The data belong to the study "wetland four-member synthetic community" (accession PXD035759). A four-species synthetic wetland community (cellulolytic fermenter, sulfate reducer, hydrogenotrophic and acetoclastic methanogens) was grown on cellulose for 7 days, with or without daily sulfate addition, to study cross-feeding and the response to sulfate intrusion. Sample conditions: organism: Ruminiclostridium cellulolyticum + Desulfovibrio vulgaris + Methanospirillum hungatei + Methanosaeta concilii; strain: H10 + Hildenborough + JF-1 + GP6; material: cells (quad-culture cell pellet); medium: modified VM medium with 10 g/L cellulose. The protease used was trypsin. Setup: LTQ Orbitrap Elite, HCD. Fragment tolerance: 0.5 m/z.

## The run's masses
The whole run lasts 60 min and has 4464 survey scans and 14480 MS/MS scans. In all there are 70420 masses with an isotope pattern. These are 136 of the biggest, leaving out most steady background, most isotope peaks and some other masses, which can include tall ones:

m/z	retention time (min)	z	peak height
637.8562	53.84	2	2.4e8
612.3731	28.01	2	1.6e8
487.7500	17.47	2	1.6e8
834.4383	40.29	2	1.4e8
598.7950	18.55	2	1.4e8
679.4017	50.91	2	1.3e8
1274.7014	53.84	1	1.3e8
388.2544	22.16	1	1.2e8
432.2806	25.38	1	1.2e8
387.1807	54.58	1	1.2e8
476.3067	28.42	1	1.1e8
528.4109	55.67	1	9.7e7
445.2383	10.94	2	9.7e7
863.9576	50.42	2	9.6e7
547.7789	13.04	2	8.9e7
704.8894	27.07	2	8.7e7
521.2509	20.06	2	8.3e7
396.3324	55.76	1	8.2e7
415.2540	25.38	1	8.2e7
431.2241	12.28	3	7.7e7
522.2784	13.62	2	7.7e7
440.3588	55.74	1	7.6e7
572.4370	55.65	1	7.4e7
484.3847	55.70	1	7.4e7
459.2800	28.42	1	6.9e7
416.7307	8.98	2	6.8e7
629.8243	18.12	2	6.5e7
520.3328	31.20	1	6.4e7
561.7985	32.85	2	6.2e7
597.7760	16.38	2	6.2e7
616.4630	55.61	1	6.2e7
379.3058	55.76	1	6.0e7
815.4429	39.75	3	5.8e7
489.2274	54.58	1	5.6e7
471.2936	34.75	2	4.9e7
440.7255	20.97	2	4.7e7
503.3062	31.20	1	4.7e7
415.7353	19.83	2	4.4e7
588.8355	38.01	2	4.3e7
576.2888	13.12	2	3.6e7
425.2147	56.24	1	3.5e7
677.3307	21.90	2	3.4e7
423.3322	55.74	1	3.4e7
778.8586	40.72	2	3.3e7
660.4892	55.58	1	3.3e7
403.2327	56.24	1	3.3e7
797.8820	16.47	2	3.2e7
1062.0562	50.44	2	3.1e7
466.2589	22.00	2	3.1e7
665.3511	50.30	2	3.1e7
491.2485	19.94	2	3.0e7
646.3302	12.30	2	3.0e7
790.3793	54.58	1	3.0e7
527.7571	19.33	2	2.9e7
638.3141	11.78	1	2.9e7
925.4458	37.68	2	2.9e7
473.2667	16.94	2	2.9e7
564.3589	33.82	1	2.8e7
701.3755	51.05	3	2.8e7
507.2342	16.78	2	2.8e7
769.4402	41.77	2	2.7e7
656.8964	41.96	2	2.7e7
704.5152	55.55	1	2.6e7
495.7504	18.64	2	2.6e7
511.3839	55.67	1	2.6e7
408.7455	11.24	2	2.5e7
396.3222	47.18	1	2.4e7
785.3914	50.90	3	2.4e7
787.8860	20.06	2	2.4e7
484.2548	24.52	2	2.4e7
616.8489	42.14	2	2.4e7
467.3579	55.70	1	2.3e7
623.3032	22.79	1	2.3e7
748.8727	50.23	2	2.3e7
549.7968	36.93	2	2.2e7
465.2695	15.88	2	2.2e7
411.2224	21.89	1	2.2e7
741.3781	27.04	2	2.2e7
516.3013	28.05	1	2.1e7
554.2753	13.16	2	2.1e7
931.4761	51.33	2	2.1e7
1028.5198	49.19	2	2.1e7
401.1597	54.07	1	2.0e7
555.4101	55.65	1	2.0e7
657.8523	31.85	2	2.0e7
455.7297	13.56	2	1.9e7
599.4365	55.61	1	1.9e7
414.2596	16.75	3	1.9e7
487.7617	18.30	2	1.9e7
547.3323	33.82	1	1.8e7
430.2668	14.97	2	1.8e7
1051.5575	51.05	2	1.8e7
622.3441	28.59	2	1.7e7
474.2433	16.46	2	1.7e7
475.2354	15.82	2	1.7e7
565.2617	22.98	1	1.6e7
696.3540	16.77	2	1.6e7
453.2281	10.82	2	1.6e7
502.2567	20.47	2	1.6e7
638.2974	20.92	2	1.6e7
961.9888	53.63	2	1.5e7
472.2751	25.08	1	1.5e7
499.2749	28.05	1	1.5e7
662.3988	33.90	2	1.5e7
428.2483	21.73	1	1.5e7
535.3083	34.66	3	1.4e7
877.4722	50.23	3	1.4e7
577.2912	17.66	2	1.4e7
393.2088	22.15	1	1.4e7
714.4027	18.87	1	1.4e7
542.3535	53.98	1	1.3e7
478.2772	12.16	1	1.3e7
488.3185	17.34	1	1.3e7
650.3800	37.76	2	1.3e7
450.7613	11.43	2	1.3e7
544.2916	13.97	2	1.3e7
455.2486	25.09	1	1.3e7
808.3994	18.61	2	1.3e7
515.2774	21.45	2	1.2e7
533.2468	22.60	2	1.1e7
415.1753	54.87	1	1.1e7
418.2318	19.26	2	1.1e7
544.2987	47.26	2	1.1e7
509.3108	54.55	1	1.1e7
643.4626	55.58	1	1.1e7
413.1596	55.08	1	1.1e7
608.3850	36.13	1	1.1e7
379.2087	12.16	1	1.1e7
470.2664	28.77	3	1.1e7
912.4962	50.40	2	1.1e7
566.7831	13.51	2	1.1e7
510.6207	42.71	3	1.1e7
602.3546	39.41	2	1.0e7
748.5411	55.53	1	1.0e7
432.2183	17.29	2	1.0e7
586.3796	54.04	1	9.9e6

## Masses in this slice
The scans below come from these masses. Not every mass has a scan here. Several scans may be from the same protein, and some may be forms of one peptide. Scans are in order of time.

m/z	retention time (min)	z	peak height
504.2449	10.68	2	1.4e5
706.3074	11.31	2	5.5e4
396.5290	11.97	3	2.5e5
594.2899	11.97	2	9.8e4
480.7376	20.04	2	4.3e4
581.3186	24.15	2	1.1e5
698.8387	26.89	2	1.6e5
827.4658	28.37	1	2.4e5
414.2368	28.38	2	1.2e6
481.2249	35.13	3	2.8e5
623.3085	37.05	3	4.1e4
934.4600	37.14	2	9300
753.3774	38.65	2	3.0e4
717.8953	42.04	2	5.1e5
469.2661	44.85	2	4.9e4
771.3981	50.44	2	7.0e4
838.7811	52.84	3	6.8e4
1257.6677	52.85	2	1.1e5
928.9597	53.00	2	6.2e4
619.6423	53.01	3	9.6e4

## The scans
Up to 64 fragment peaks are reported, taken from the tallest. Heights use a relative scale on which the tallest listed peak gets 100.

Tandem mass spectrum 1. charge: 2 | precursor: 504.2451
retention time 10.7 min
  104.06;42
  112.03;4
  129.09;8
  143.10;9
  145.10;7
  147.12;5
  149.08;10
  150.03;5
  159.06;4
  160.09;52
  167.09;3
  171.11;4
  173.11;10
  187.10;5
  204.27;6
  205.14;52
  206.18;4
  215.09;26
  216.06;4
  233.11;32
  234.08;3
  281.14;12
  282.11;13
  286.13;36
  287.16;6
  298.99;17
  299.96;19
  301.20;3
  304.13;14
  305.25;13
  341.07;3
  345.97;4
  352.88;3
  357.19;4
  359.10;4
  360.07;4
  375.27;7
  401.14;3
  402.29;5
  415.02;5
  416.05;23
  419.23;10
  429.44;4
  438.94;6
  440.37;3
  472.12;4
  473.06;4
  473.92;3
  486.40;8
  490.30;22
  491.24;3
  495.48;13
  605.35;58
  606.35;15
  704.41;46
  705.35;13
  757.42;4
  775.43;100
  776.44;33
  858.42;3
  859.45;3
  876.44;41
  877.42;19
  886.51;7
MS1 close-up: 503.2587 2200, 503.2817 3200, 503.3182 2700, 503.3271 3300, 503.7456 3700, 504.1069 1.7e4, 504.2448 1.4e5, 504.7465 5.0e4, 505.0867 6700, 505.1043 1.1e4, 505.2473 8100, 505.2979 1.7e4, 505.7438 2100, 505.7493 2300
Plausible peptides: {"MTAVDANTGK": "confident, 99%"}
Identified fragments: 775.43 (y8+), 605.35 (y6+), 205.14 (a2+), 704.41 (y7+), 876.44 (y9+), 286.13 (b3-H2O+), 776.44 (y8+ 13C), 233.11 (b2+), 215.09 (b2-H2O+), 490.30 (y5+), 877.42 (y9+ 13C), 606.35 (y6+ 13C), 304.13 (b3+), 495.48 (precursor-H2O++), 305.25 (y3+), 705.35 (y7+ 13C), 419.23 (y4+), 129.09 (y1-H2O+), 375.27 (a4+), 438.94 (y9++), 204.27 (y2+), 402.29 (y4-NH3+), 147.12 (y1+), 187.10 (y2-NH3+), 757.42 (y8-H2O+), 859.45 (y9-NH3+), 491.24 (y5+ 13C), 858.42 (y9-H2O+)

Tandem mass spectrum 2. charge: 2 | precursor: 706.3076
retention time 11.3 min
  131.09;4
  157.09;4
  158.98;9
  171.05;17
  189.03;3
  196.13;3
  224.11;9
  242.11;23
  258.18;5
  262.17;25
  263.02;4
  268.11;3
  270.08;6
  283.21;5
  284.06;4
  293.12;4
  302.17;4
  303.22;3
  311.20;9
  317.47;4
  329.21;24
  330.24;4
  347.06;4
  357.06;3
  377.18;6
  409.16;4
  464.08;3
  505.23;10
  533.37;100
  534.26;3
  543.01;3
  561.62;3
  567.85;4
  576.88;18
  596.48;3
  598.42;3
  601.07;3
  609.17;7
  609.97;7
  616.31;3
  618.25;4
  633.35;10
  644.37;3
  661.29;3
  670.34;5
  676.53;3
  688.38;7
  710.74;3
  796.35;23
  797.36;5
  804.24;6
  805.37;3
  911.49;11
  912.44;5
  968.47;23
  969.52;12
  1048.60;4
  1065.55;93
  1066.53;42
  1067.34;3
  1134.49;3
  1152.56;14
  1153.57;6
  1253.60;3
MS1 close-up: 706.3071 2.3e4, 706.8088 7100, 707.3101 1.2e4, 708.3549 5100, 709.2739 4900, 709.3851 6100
Plausible peptides: {"ASTSPGDYQQDSR": "confident, 99%"}
Identified fragments: 533.37 (y9++), 1065.55 (y9+), 1066.53 (y9+ 13C), 262.17 (y2+), 329.21 (b4-H2O+), 796.35 (y6+), 242.11 (b3-H2O+), 968.47 (y8+), 576.88 (y10++), 1152.56 (y10+), 969.52 (y8+ 13C), 911.49 (y7+), 505.23 (y4+), 633.35 (y5+), 158.98 (b2+), 1153.57 (y10+ 13C), 377.18 (y3+), 797.36 (y6+ 13C), 912.44 (y7+ 13C), 131.09 (a2+), 157.09 (y1-H2O+), 347.06 (b4+), 1253.60 (y11+), 1134.49 (y10-H2O+), 598.42 (b7-H2O+)

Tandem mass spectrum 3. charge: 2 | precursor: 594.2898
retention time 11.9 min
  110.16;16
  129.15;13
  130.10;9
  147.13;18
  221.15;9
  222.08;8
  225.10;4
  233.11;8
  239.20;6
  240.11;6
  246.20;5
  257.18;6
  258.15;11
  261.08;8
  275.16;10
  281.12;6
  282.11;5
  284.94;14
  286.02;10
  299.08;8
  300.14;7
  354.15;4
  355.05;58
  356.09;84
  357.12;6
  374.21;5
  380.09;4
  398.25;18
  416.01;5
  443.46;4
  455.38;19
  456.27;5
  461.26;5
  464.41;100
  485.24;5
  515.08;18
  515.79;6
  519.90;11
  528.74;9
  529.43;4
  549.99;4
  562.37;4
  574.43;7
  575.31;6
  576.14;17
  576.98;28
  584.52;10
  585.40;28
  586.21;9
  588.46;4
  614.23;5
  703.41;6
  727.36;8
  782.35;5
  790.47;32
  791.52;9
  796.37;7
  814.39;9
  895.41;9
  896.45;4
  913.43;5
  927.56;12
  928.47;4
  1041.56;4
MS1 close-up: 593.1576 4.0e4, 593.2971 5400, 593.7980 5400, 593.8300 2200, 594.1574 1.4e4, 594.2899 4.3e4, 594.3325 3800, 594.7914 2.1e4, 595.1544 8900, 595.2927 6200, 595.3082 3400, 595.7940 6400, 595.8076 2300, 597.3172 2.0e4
Plausible peptides: {"MEHSELSVQK": "confident, 99%"}
Identified fragments: 464.41 (y8++), 790.47 (y7+), 585.40 (precursor-H2O++), 455.38 (y8-H2O++), 147.13 (y1+), 398.25 (b3+), 110.16 (immonium H), 129.15 (y1-H2O+), 927.56 (y8+), 519.90 (y9-H2O++), 258.15 (y2-NH3+), 275.16 (y2+), 814.39 (b7+), 791.52 (y7+ 13C), 528.74 (y9++), 895.41 (b8-H2O+), 233.11 (a2+), 261.08 (b2+), 727.36 (b6+), 796.37 (b7-H2O+), 574.43 (y5+), 257.18 (y2-H2O+), 703.41 (y6+), 614.23 (b5+), 461.26 (y4+), 913.43 (b8+), 485.24 (b4+), 374.21 (y3+), 928.47 (y8+ 13C), 1041.56 (b9+), 380.09 (b3-H2O+), 896.45 (b8-H2O+ 13C)

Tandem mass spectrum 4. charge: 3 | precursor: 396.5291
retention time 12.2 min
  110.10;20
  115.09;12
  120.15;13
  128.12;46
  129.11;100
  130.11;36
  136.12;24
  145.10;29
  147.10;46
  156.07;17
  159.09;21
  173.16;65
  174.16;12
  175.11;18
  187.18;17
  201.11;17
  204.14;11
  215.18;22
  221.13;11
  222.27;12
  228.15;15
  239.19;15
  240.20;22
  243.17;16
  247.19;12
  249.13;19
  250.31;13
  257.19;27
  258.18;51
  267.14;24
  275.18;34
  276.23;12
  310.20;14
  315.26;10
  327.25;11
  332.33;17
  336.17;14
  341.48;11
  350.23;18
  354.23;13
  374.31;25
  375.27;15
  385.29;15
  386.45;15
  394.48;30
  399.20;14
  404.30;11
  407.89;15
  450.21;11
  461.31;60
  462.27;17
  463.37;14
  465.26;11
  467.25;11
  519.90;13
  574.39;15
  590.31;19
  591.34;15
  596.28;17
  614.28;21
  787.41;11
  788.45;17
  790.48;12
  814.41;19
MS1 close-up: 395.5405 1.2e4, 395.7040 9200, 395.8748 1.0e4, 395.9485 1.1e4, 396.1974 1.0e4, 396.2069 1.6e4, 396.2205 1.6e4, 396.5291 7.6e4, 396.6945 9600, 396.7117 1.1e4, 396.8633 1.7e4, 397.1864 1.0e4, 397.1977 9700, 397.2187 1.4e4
The same neutral mass as scan 3, at another charge and at about the same time. Shared peaks include scan 3's b5+, b7+, y1+, y2+, y3+, y4+, y5+ and y7+.
Plausible peptides: {"MEHSELSVQK": "confident, 99%"}
Identified fragments: 129.11 (y1-H2O+), 461.31 (y4+), 258.18 (y2-NH3+), 147.10 (y1+), 275.18 (y2+), 257.19 (y2-H2O+), 374.31 (y3+), 614.28 (b5+), 110.10 (immonium H), 814.41 (b7+), 596.28 (b5-H2O+), 462.27 (y4+ 13C), 243.17 (b2-H2O+ or b4++), 407.89 (b7++), 574.39 (y5+), 790.48 (y7+), 467.25 (b4-H2O+)

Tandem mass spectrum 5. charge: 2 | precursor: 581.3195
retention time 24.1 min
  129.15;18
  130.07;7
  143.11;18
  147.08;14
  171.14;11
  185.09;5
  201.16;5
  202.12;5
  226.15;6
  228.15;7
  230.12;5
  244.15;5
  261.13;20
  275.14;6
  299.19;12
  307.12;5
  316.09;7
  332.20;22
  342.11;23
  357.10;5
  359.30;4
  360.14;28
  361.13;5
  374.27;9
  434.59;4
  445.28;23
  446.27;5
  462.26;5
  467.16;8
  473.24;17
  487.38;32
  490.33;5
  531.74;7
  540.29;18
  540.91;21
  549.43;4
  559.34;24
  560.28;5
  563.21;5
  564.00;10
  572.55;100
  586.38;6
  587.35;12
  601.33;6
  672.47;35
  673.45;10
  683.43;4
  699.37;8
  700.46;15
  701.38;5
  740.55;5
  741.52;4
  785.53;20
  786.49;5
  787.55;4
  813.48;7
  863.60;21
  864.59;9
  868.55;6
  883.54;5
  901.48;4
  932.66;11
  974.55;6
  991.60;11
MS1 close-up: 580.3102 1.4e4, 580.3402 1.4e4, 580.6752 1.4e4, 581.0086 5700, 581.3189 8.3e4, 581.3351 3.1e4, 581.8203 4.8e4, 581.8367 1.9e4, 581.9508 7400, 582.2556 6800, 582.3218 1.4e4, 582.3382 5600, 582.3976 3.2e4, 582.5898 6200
Plausible peptides: {"QTM(ox)ILNIANK": "confident, 99%"}
Identified fragments: 572.55 (precursor-H2O++), 672.47 (y6+), 360.14 (b3-NH3+), 559.34 (y5+), 445.28 (y4+), 332.20 (y3+), 261.13 (y2+), 785.53 (y7+), 129.15 (y1-H2O+), 473.24 (b4-NH3+), 147.08 (y1+), 932.66 (y8+), 673.45 (y6+ 13C), 699.37 (b6-H2O+), 813.48 (b7-NH3+), 586.38 (b5-NH3+), 230.12 (b2+), 202.12 (a2+), 786.49 (y7+ 13C), 883.54 (b8-H2O+), 560.28 (y5+ 13C), 462.26 (a4+), 361.13 (b3-NH3+ 13C), 244.15 (y2-NH3+), 446.27 (y4+ 13C), 490.33 (b4+), 901.48 (b8+)

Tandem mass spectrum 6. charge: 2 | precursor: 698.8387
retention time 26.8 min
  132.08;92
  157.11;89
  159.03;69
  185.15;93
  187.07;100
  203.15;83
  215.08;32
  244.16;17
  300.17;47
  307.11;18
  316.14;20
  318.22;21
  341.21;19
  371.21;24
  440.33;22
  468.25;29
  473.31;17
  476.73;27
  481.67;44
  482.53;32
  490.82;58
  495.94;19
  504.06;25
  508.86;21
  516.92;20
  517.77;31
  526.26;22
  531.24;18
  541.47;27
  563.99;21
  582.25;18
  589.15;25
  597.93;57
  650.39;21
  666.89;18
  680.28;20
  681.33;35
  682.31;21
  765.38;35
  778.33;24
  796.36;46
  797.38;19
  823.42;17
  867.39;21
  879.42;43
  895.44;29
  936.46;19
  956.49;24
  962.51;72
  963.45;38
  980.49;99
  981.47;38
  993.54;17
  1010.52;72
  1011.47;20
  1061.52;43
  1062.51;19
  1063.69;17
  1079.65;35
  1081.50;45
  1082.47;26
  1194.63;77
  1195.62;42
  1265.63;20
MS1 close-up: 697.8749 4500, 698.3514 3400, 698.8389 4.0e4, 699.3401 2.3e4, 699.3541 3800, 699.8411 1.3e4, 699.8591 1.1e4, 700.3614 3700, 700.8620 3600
Plausible peptides: {"LADVNHDNTVDAL": "confident, 99%"}
Identified fragments: 980.49 (b9+), 185.15 (b2+), 132.08 (y1+), 157.11 (a2+), 203.15 (y2+), 1194.63 (b11+), 490.82 (b9++ or y9-H2O++), 597.93 (b11++ or y11-H2O++), 300.17 (b3+), 879.42 (b8+), 1061.52 (b10-H2O+), 1195.62 (b11+ 13C), 981.47 (b9+ 13C), 1079.65 (b10+), 765.38 (b7+), 371.21 (a4+), 440.33 (b8++), 867.39 (y8-NH3+), 650.39 (b6+), 318.22 (y3+), 1265.63 (b12+)

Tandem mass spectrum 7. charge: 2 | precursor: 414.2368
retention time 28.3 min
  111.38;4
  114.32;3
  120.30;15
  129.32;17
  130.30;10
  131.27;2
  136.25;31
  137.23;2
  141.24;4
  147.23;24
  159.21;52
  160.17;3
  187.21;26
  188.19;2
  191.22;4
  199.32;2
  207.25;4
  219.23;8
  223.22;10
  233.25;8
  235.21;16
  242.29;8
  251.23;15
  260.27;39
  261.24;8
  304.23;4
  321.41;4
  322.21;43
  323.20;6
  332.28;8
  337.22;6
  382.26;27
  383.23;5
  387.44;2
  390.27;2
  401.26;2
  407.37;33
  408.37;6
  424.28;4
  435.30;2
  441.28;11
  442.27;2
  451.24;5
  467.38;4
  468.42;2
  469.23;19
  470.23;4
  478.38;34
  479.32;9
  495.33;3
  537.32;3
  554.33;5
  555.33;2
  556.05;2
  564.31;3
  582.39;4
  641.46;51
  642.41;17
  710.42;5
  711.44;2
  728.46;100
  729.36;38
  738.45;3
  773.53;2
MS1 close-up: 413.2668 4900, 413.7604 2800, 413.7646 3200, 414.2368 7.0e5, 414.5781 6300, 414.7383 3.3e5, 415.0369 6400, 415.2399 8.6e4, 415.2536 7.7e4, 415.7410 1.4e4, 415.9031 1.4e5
Plausible peptides: {"VSYAFLK": "confident, 99%"}
Identified fragments: 728.46 (y6+), 159.21 (a2+), 641.46 (y5+), 322.21 (a3+), 260.27 (y2+), 729.36 (y6+ 13C), 478.38 (y4+), 407.37 (y3+), 136.25 (immonium Y), 187.21 (b2+), 147.23 (y1+), 642.41 (y5+ 13C), 120.30 (immonium F), 479.32 (y4+ 13C), 332.28 (b3-H2O+), 242.29 (y2-H2O+), 408.37 (y3+ 13C), 710.42 (y6-H2O+), 321.41 (y5++), 390.27 (y3-NH3+)

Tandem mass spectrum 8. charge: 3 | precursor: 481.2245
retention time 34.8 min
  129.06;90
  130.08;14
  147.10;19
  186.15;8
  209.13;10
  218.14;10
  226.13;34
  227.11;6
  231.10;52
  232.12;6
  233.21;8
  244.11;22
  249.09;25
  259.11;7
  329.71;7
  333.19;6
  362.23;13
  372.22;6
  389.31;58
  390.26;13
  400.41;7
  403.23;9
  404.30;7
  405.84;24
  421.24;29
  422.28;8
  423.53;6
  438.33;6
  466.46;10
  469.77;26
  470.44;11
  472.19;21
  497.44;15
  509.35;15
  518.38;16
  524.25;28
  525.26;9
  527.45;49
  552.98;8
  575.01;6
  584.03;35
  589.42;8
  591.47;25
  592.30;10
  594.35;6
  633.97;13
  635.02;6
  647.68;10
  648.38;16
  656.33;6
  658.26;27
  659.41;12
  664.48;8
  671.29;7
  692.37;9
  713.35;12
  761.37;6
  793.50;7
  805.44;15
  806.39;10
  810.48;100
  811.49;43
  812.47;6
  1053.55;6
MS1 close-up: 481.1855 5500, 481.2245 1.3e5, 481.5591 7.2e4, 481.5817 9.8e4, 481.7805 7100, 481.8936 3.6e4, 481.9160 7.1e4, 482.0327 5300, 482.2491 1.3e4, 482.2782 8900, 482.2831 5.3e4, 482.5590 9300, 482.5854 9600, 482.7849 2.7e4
Plausible peptides: unknown

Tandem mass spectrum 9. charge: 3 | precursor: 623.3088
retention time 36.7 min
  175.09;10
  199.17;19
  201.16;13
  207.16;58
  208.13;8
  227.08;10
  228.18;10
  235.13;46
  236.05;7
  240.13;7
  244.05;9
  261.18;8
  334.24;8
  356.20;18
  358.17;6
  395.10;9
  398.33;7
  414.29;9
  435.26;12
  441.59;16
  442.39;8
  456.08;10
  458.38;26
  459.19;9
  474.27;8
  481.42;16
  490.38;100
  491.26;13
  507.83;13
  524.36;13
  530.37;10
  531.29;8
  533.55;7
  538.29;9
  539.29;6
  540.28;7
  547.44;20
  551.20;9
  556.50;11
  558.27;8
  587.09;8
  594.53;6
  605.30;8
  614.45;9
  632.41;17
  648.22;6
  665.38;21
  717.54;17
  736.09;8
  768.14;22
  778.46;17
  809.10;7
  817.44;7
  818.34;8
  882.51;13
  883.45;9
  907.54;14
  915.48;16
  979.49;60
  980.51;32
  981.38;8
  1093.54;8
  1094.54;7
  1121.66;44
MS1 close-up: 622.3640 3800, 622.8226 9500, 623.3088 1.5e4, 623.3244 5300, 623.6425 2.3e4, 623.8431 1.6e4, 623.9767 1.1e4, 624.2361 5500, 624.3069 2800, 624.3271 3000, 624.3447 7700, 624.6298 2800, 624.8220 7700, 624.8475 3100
Plausible peptides: {"SFVTGLGLNPPM(ox)NPHDR": "confident, 99%"}
Identified fragments: 490.38 (y8++), 979.49 (y8+), 207.16 (a2+), 235.13 (b2+), 980.51 (y8+ 13C), 768.14 (y14++), 547.44 (y9++), 632.41 (y11++), 717.54 (y13++), 481.42 (y8-H2O++), 524.36 (y4+), 882.51 (y7+), 435.26 (b4+), 175.09 (y1+), 538.29 (y9-H2O++), 474.27 (b5-H2O+), 605.30 (b6+), 334.24 (b3+), 1093.54 (y9+), 817.44 (y15++), 533.55 (b11-H2O++), 1094.54 (y9+ 13C)

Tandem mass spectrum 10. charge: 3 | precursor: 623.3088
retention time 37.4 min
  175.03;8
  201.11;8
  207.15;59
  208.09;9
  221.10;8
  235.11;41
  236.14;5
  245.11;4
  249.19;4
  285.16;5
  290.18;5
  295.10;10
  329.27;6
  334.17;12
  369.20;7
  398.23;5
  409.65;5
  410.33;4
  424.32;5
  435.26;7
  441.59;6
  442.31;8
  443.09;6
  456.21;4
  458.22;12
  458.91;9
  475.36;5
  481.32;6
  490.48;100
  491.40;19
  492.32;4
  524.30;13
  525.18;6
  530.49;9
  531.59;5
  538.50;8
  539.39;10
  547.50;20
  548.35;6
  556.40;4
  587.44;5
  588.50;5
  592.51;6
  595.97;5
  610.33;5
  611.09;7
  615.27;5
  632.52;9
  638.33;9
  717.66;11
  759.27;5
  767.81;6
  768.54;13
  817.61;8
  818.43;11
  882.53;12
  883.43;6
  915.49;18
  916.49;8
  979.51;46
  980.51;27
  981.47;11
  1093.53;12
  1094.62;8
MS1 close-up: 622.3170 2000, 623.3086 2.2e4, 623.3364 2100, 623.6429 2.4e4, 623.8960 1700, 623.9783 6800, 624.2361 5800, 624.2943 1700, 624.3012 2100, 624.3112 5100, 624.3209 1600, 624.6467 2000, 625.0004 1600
The same precursor as scan 9. Recurring here: that scan's y4+, y8+, y8++, y9+, y9++, y11++, y13++ and y15++.
Plausible peptides: {"SFVTGLGLNPPM(ox)NPHDR": "confident, 99%"}
Identified fragments: 490.48 (y8++), 207.15 (a2+), 979.51 (y8+), 235.11 (b2+), 980.51 (y8+ 13C), 547.50 (y9++), 524.30 (y4+), 334.17 (b3+), 1093.53 (y9+), 882.53 (y7+ or y16-NH3++), 717.66 (y13++), 638.33 (y5+), 632.52 (y11++), 1094.62 (y9+ 13C), 817.61 (y15++), 538.50 (y9-H2O++), 175.03 (y1+), 435.26 (b4+), 525.18 (y4+ 13C), 587.44 (b6-H2O+), 290.18 (y2+)

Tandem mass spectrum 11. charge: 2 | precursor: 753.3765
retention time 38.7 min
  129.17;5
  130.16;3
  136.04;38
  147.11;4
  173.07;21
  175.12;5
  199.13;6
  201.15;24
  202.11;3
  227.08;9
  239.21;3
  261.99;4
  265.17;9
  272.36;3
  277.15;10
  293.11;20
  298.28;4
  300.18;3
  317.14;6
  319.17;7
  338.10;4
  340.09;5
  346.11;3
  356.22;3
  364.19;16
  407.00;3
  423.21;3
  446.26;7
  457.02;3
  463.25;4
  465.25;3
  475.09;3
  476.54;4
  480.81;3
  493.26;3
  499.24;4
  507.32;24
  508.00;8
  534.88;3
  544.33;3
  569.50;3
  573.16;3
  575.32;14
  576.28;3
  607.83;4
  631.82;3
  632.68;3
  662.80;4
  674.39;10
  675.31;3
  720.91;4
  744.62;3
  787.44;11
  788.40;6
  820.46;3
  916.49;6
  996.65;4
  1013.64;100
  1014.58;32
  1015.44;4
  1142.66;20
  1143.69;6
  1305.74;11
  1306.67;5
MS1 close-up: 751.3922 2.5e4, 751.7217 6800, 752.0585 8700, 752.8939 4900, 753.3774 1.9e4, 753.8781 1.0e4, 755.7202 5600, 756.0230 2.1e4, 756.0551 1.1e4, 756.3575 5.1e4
Plausible peptides: {"SLYEPELVEEAAR": "confident, 99%"}
Identified fragments: 1013.64 (y9+), 136.04 (immonium Y), 1014.58 (y9+ 13C), 201.15 (b2+), 507.32 (y9++), 173.07 (a2+), 1142.66 (y10+), 364.19 (b3+), 575.32 (y5+), 787.44 (y7+), 1305.74 (y11+), 674.39 (y6+), 446.26 (y4+), 1143.69 (y10+ 13C), 788.40 (y7+ 13C), 916.49 (y8+), 317.14 (y3+), 1306.67 (y11+ 13C), 175.12 (y1+), 493.26 (b4+), 346.11 (b3-H2O+), 576.28 (y5+ 13C), 675.31 (y6+ 13C), 300.18 (y3-NH3+), 465.25 (a4+)

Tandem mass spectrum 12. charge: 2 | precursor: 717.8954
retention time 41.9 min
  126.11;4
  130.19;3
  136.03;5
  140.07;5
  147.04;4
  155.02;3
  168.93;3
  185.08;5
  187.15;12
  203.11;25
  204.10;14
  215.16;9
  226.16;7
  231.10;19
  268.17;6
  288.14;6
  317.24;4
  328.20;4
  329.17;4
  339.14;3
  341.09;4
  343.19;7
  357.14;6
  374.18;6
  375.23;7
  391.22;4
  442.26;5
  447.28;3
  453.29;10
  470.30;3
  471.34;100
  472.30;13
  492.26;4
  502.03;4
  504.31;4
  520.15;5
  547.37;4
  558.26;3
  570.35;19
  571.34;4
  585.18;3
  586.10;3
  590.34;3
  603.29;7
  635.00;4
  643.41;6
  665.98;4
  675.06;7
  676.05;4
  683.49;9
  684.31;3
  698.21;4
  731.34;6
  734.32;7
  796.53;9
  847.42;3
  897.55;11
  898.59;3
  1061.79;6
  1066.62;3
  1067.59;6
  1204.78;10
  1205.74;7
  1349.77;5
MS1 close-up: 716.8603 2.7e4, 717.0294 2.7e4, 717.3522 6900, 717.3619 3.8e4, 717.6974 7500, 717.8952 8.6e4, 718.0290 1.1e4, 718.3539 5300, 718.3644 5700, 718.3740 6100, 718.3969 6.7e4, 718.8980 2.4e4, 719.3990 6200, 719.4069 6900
Plausible peptides: {"TEGSYTLLVPGIGK": "confident, 99%"}
Identified fragments: 471.34 (y5+), 203.11 (a2+), 570.35 (y6+), 231.10 (b2+), 204.10 (y2+), 472.30 (y5+ 13C), 187.15 (y2-NH3+), 897.55 (y9+), 453.29 (y5-H2O+), 1204.78 (y12+), 683.49 (y7+), 796.53 (y8+), 734.32 (b7-H2O+), 375.23 (b4+), 1205.74 (y12+ 13C), 288.14 (b3+), 374.18 (y4+), 136.03 (immonium Y), 520.15 (b5-H2O+), 317.24 (y3+), 571.34 (y6+ 13C), 147.04 (y1+), 684.31 (y7+ 13C), 898.59 (y9+ 13C), 847.42 (b8-H2O+), 130.19 (y1-NH3+)

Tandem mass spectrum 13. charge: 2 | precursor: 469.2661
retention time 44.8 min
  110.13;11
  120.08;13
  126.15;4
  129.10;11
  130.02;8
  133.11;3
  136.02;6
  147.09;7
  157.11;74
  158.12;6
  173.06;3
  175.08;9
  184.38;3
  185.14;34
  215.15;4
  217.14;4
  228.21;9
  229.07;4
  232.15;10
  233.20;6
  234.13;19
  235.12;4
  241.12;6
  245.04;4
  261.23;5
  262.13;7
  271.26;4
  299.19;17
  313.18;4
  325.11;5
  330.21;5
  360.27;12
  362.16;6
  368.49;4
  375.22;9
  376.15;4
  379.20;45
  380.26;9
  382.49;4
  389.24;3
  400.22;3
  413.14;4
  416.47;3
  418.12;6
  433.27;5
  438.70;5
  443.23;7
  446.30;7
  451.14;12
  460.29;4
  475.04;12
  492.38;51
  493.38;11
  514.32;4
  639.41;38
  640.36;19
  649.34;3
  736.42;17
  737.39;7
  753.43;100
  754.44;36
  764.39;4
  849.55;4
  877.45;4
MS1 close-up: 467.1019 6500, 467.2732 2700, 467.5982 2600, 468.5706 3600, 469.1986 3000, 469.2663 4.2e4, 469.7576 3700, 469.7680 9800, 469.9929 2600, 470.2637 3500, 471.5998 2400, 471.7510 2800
Plausible peptides: {"ALNFLFGR": "confident, 99%"}
Identified fragments: 753.43 (y6+), 157.11 (a2+), 492.38 (y4+), 379.20 (y3+), 639.41 (y5+), 754.44 (y6+ 13C), 185.14 (b2+), 640.36 (y5+ 13C), 299.19 (b3+), 736.42 (y6-NH3+), 120.08 (immonium F), 493.38 (y4+ 13C), 232.15 (y2+), 380.26 (y3+ 13C), 175.08 (y1+), 737.39 (y6-NH3+ 13C), 446.30 (b4+), 362.16 (y3-NH3+), 215.15 (y2-NH3+), 271.26 (a3+), 460.29 (precursor-H2O++), 849.55 (y7-NH3+)

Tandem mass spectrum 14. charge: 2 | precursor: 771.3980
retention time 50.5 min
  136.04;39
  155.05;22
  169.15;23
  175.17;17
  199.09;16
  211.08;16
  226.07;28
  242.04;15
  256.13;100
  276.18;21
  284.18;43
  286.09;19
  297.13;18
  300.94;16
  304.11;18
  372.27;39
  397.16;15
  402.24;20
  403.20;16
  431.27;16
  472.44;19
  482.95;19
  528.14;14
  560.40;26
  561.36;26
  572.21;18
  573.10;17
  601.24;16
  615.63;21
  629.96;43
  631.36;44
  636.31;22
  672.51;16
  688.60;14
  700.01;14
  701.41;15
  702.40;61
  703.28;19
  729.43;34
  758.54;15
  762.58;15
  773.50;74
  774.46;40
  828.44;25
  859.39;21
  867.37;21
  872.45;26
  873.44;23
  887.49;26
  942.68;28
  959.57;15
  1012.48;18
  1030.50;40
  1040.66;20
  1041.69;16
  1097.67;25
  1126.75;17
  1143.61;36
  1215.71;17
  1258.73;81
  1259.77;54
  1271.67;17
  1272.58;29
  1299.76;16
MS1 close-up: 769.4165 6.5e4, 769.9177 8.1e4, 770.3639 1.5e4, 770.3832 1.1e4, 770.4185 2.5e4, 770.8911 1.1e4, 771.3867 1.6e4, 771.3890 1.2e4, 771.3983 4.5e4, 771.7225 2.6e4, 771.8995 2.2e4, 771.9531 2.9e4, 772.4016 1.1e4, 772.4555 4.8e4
Plausible peptides: {"PWPGYLVGGGWPGAK": "confident, 99%"}
Identified fragments: 256.13 (a2+), 1258.73 (y13+), 1259.77 (y13+ 13C), 284.18 (b2+), 629.96 (y13++), 372.27 (y4+), 136.04 (immonium Y), 729.43 (y8+), 828.44 (y9+), 672.51 (y7+), 601.24 (b5+), 762.58 (precursor-H2O++)

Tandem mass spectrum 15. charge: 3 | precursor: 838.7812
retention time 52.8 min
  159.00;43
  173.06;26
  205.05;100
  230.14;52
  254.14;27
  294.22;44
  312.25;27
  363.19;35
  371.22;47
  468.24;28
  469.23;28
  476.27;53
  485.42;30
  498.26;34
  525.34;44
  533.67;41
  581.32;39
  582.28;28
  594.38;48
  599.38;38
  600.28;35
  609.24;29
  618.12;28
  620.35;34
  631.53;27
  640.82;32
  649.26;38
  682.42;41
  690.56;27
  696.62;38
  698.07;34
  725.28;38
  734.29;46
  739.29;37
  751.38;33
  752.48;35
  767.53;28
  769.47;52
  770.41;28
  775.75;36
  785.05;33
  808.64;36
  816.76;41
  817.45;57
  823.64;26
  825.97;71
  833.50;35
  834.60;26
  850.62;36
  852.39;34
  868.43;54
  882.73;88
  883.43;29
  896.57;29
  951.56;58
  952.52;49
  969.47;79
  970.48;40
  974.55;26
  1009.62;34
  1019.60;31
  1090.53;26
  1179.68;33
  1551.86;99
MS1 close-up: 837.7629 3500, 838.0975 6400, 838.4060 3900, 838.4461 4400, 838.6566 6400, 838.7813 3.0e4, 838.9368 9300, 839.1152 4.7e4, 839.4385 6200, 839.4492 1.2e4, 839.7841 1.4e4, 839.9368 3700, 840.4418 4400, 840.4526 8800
Plausible peptides: {"VATVNNGIVTPLTEGTTIISAVSAAD": "fairly confident, 90%"}
Identified fragments: 205.05 (y2+), 969.47 (b10+), 825.97 (b17-H2O++), 868.43 (b9+), 769.47 (b8+), 371.22 (b4+), 734.29 (b15++), 970.48 (b10+ 13C), 581.32 (b6-H2O+), 599.38 (b6+), 363.19 (y4+), 620.35 (y7+), 1179.68 (b12+), 751.38 (b8-H2O+), 640.82 (b13++), 485.42 (b10++ or b5+), 468.24 (b5-NH3+), 770.41 (b8+ 13C), 254.14 (b3-H2O+)

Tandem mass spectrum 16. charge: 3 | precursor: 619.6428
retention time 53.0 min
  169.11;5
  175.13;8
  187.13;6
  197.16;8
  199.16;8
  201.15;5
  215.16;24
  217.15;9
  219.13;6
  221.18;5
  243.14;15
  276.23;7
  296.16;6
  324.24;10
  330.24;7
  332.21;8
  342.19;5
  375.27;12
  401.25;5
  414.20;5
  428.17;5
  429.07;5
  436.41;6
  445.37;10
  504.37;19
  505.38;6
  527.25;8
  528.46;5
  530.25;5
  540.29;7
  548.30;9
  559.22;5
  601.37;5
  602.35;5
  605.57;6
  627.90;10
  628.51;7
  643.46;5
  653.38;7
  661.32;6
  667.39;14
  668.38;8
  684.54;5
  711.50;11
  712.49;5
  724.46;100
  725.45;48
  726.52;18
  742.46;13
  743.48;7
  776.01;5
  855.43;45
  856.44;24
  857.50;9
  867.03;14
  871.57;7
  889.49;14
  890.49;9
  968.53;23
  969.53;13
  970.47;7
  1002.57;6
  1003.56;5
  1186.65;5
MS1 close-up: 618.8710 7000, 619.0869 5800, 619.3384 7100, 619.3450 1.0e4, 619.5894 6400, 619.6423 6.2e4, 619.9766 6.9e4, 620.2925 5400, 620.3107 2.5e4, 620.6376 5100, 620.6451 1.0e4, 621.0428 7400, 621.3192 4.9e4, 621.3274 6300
Plausible peptides: {"ELVSEIAM(ox)LMGYEVTR": "fairly confident, 95%"}
Identified fragments: 724.46 (y6+), 725.45 (y6+ 13C), 855.43 (y7+), 856.44 (y7+ 13C), 215.16 (a2+), 968.53 (y8+), 504.37 (y4+), 243.14 (b2+), 667.39 (y5+), 889.49 (b8+), 969.53 (y8+ 13C), 742.46 (b7+), 375.27 (y3+), 324.24 (b3-H2O+), 445.37 (b8++), 890.49 (b8+ 13C), 175.13 (y1+), 743.48 (b7+ 13C), 276.23 (y2+), 653.38 (b6-H2O+), 540.29 (b5-H2O+), 871.57 (b8-H2O+), 436.41 (b8-H2O++), 1002.57 (b9+), 505.38 (y4+ 13C), 342.19 (b3+), 401.25 (a4+), 643.46 (a6+), 1186.65 (y10+)

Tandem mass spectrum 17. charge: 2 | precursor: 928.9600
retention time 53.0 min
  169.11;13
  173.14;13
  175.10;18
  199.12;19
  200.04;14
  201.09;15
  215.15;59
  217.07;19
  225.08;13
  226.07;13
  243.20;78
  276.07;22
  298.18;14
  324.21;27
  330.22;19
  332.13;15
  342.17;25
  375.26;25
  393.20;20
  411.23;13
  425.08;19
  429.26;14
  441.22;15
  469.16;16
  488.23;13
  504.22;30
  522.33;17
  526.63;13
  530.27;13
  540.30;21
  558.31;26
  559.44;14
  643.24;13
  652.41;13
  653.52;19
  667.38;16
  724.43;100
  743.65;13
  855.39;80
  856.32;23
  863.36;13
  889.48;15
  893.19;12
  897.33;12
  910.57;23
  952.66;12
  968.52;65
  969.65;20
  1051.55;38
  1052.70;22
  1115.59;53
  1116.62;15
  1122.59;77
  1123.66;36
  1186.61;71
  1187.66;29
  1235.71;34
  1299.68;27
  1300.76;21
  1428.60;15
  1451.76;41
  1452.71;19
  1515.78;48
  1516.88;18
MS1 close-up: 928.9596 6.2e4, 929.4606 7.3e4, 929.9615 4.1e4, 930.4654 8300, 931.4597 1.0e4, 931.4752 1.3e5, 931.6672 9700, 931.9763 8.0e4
Same neutral mass as scan 16, in a different charge state and at about the same time. Recurring here: that scan's y2+, y3+, y4+, y5+, y6+, y7+, y8+ and y10+.
Plausible peptides: {"ELVSEIAM(ox)LMGYEVTR": "confident, 99%"}
Identified fragments: 724.43 (y6+), 855.39 (y7+), 243.20 (b2+), 1186.61 (y10+), 968.52 (y8+), 215.15 (a2+), 1115.59 (y9+), 1515.78 (y13+), 504.22 (y4+), 1187.66 (y10+ 13C), 1299.68 (y11+), 324.21 (b3-H2O+), 558.31 (b5+), 375.26 (y3+), 342.17 (b3+), 856.32 (y7+ 13C), 276.07 (y2+), 540.30 (b5-H2O+), 1300.76 (y11+ 13C), 969.65 (y8+ 13C), 653.52 (b6-H2O+), 175.10 (y1+), 1516.88 (y13+ 13C), 667.38 (y5+), 1428.60 (y12+), 889.48 (b8+), 1116.62 (y9+ 13C), 429.26 (b4+), 530.27 (a5+), 411.23 (b4-H2O+), 225.08 (b2-H2O+)

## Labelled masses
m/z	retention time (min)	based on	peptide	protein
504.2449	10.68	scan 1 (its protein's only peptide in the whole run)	MTAVDANTGK	Patatin (B8I1X7) (rests on one peptide)
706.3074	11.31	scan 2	ASTSPGDYQQDSR	cellulase (B8I7X6)
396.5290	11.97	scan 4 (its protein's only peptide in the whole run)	MEHSELSVQK	Anti-sigma factor antagonist (B8I5W6) (rests on one peptide)
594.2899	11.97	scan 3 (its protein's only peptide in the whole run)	MEHSELSVQK	Anti-sigma factor antagonist (B8I5W6) (rests on one peptide)
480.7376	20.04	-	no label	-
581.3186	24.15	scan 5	QTM(ox)ILNIANK	cellulase (B8I7X6)
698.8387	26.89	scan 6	LADVNHDNTVDAL	cellulase (B8I7X6)
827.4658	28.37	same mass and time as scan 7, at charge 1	VSYAFLK	cellulase (B8I7X6)
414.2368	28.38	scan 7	VSYAFLK	cellulase (B8I7X6)
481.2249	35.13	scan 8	no label	-
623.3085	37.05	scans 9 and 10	SFVTGLGLNPPM(ox)NPHDR	cellulase (B8I7X6)
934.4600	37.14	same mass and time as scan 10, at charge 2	SFVTGLGLNPPM(ox)NPHDR	cellulase (B8I7X6)
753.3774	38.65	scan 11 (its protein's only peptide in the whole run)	SLYEPELVEEAAR	pgk (rests on one peptide)
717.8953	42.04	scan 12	TEGSYTLLVPGIGK	cellulase (B8I7X6)
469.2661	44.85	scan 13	ALNFLFGR	cellulase (B8I7X6)
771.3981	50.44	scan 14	PWPGYLVGGGWPGAK	cellulase (B8I7X6)
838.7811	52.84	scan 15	VATVNNGIVTPLTEGTTIISAVSAAD	S-layer domain protein (B8I5G1)
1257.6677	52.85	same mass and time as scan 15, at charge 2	VATVNNGIVTPLTEGTTIISAVSAAD	S-layer domain protein (B8I5G1)
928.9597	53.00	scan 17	ELVSEIAM(ox)LMGYEVTR	upp
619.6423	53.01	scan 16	ELVSEIAM(ox)LMGYEVTR	upp

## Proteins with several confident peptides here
- Scans 2, 5, 6, 7, 9, 10, 12, 13 and 14: 8 peptides of cellulase (Ccel_0755, B8I7X6). These scans cover residues 43-55, 117-130, 332-338, 467-476, 490-497, 503-519, 529-543 and 618-630 of its 646 residues.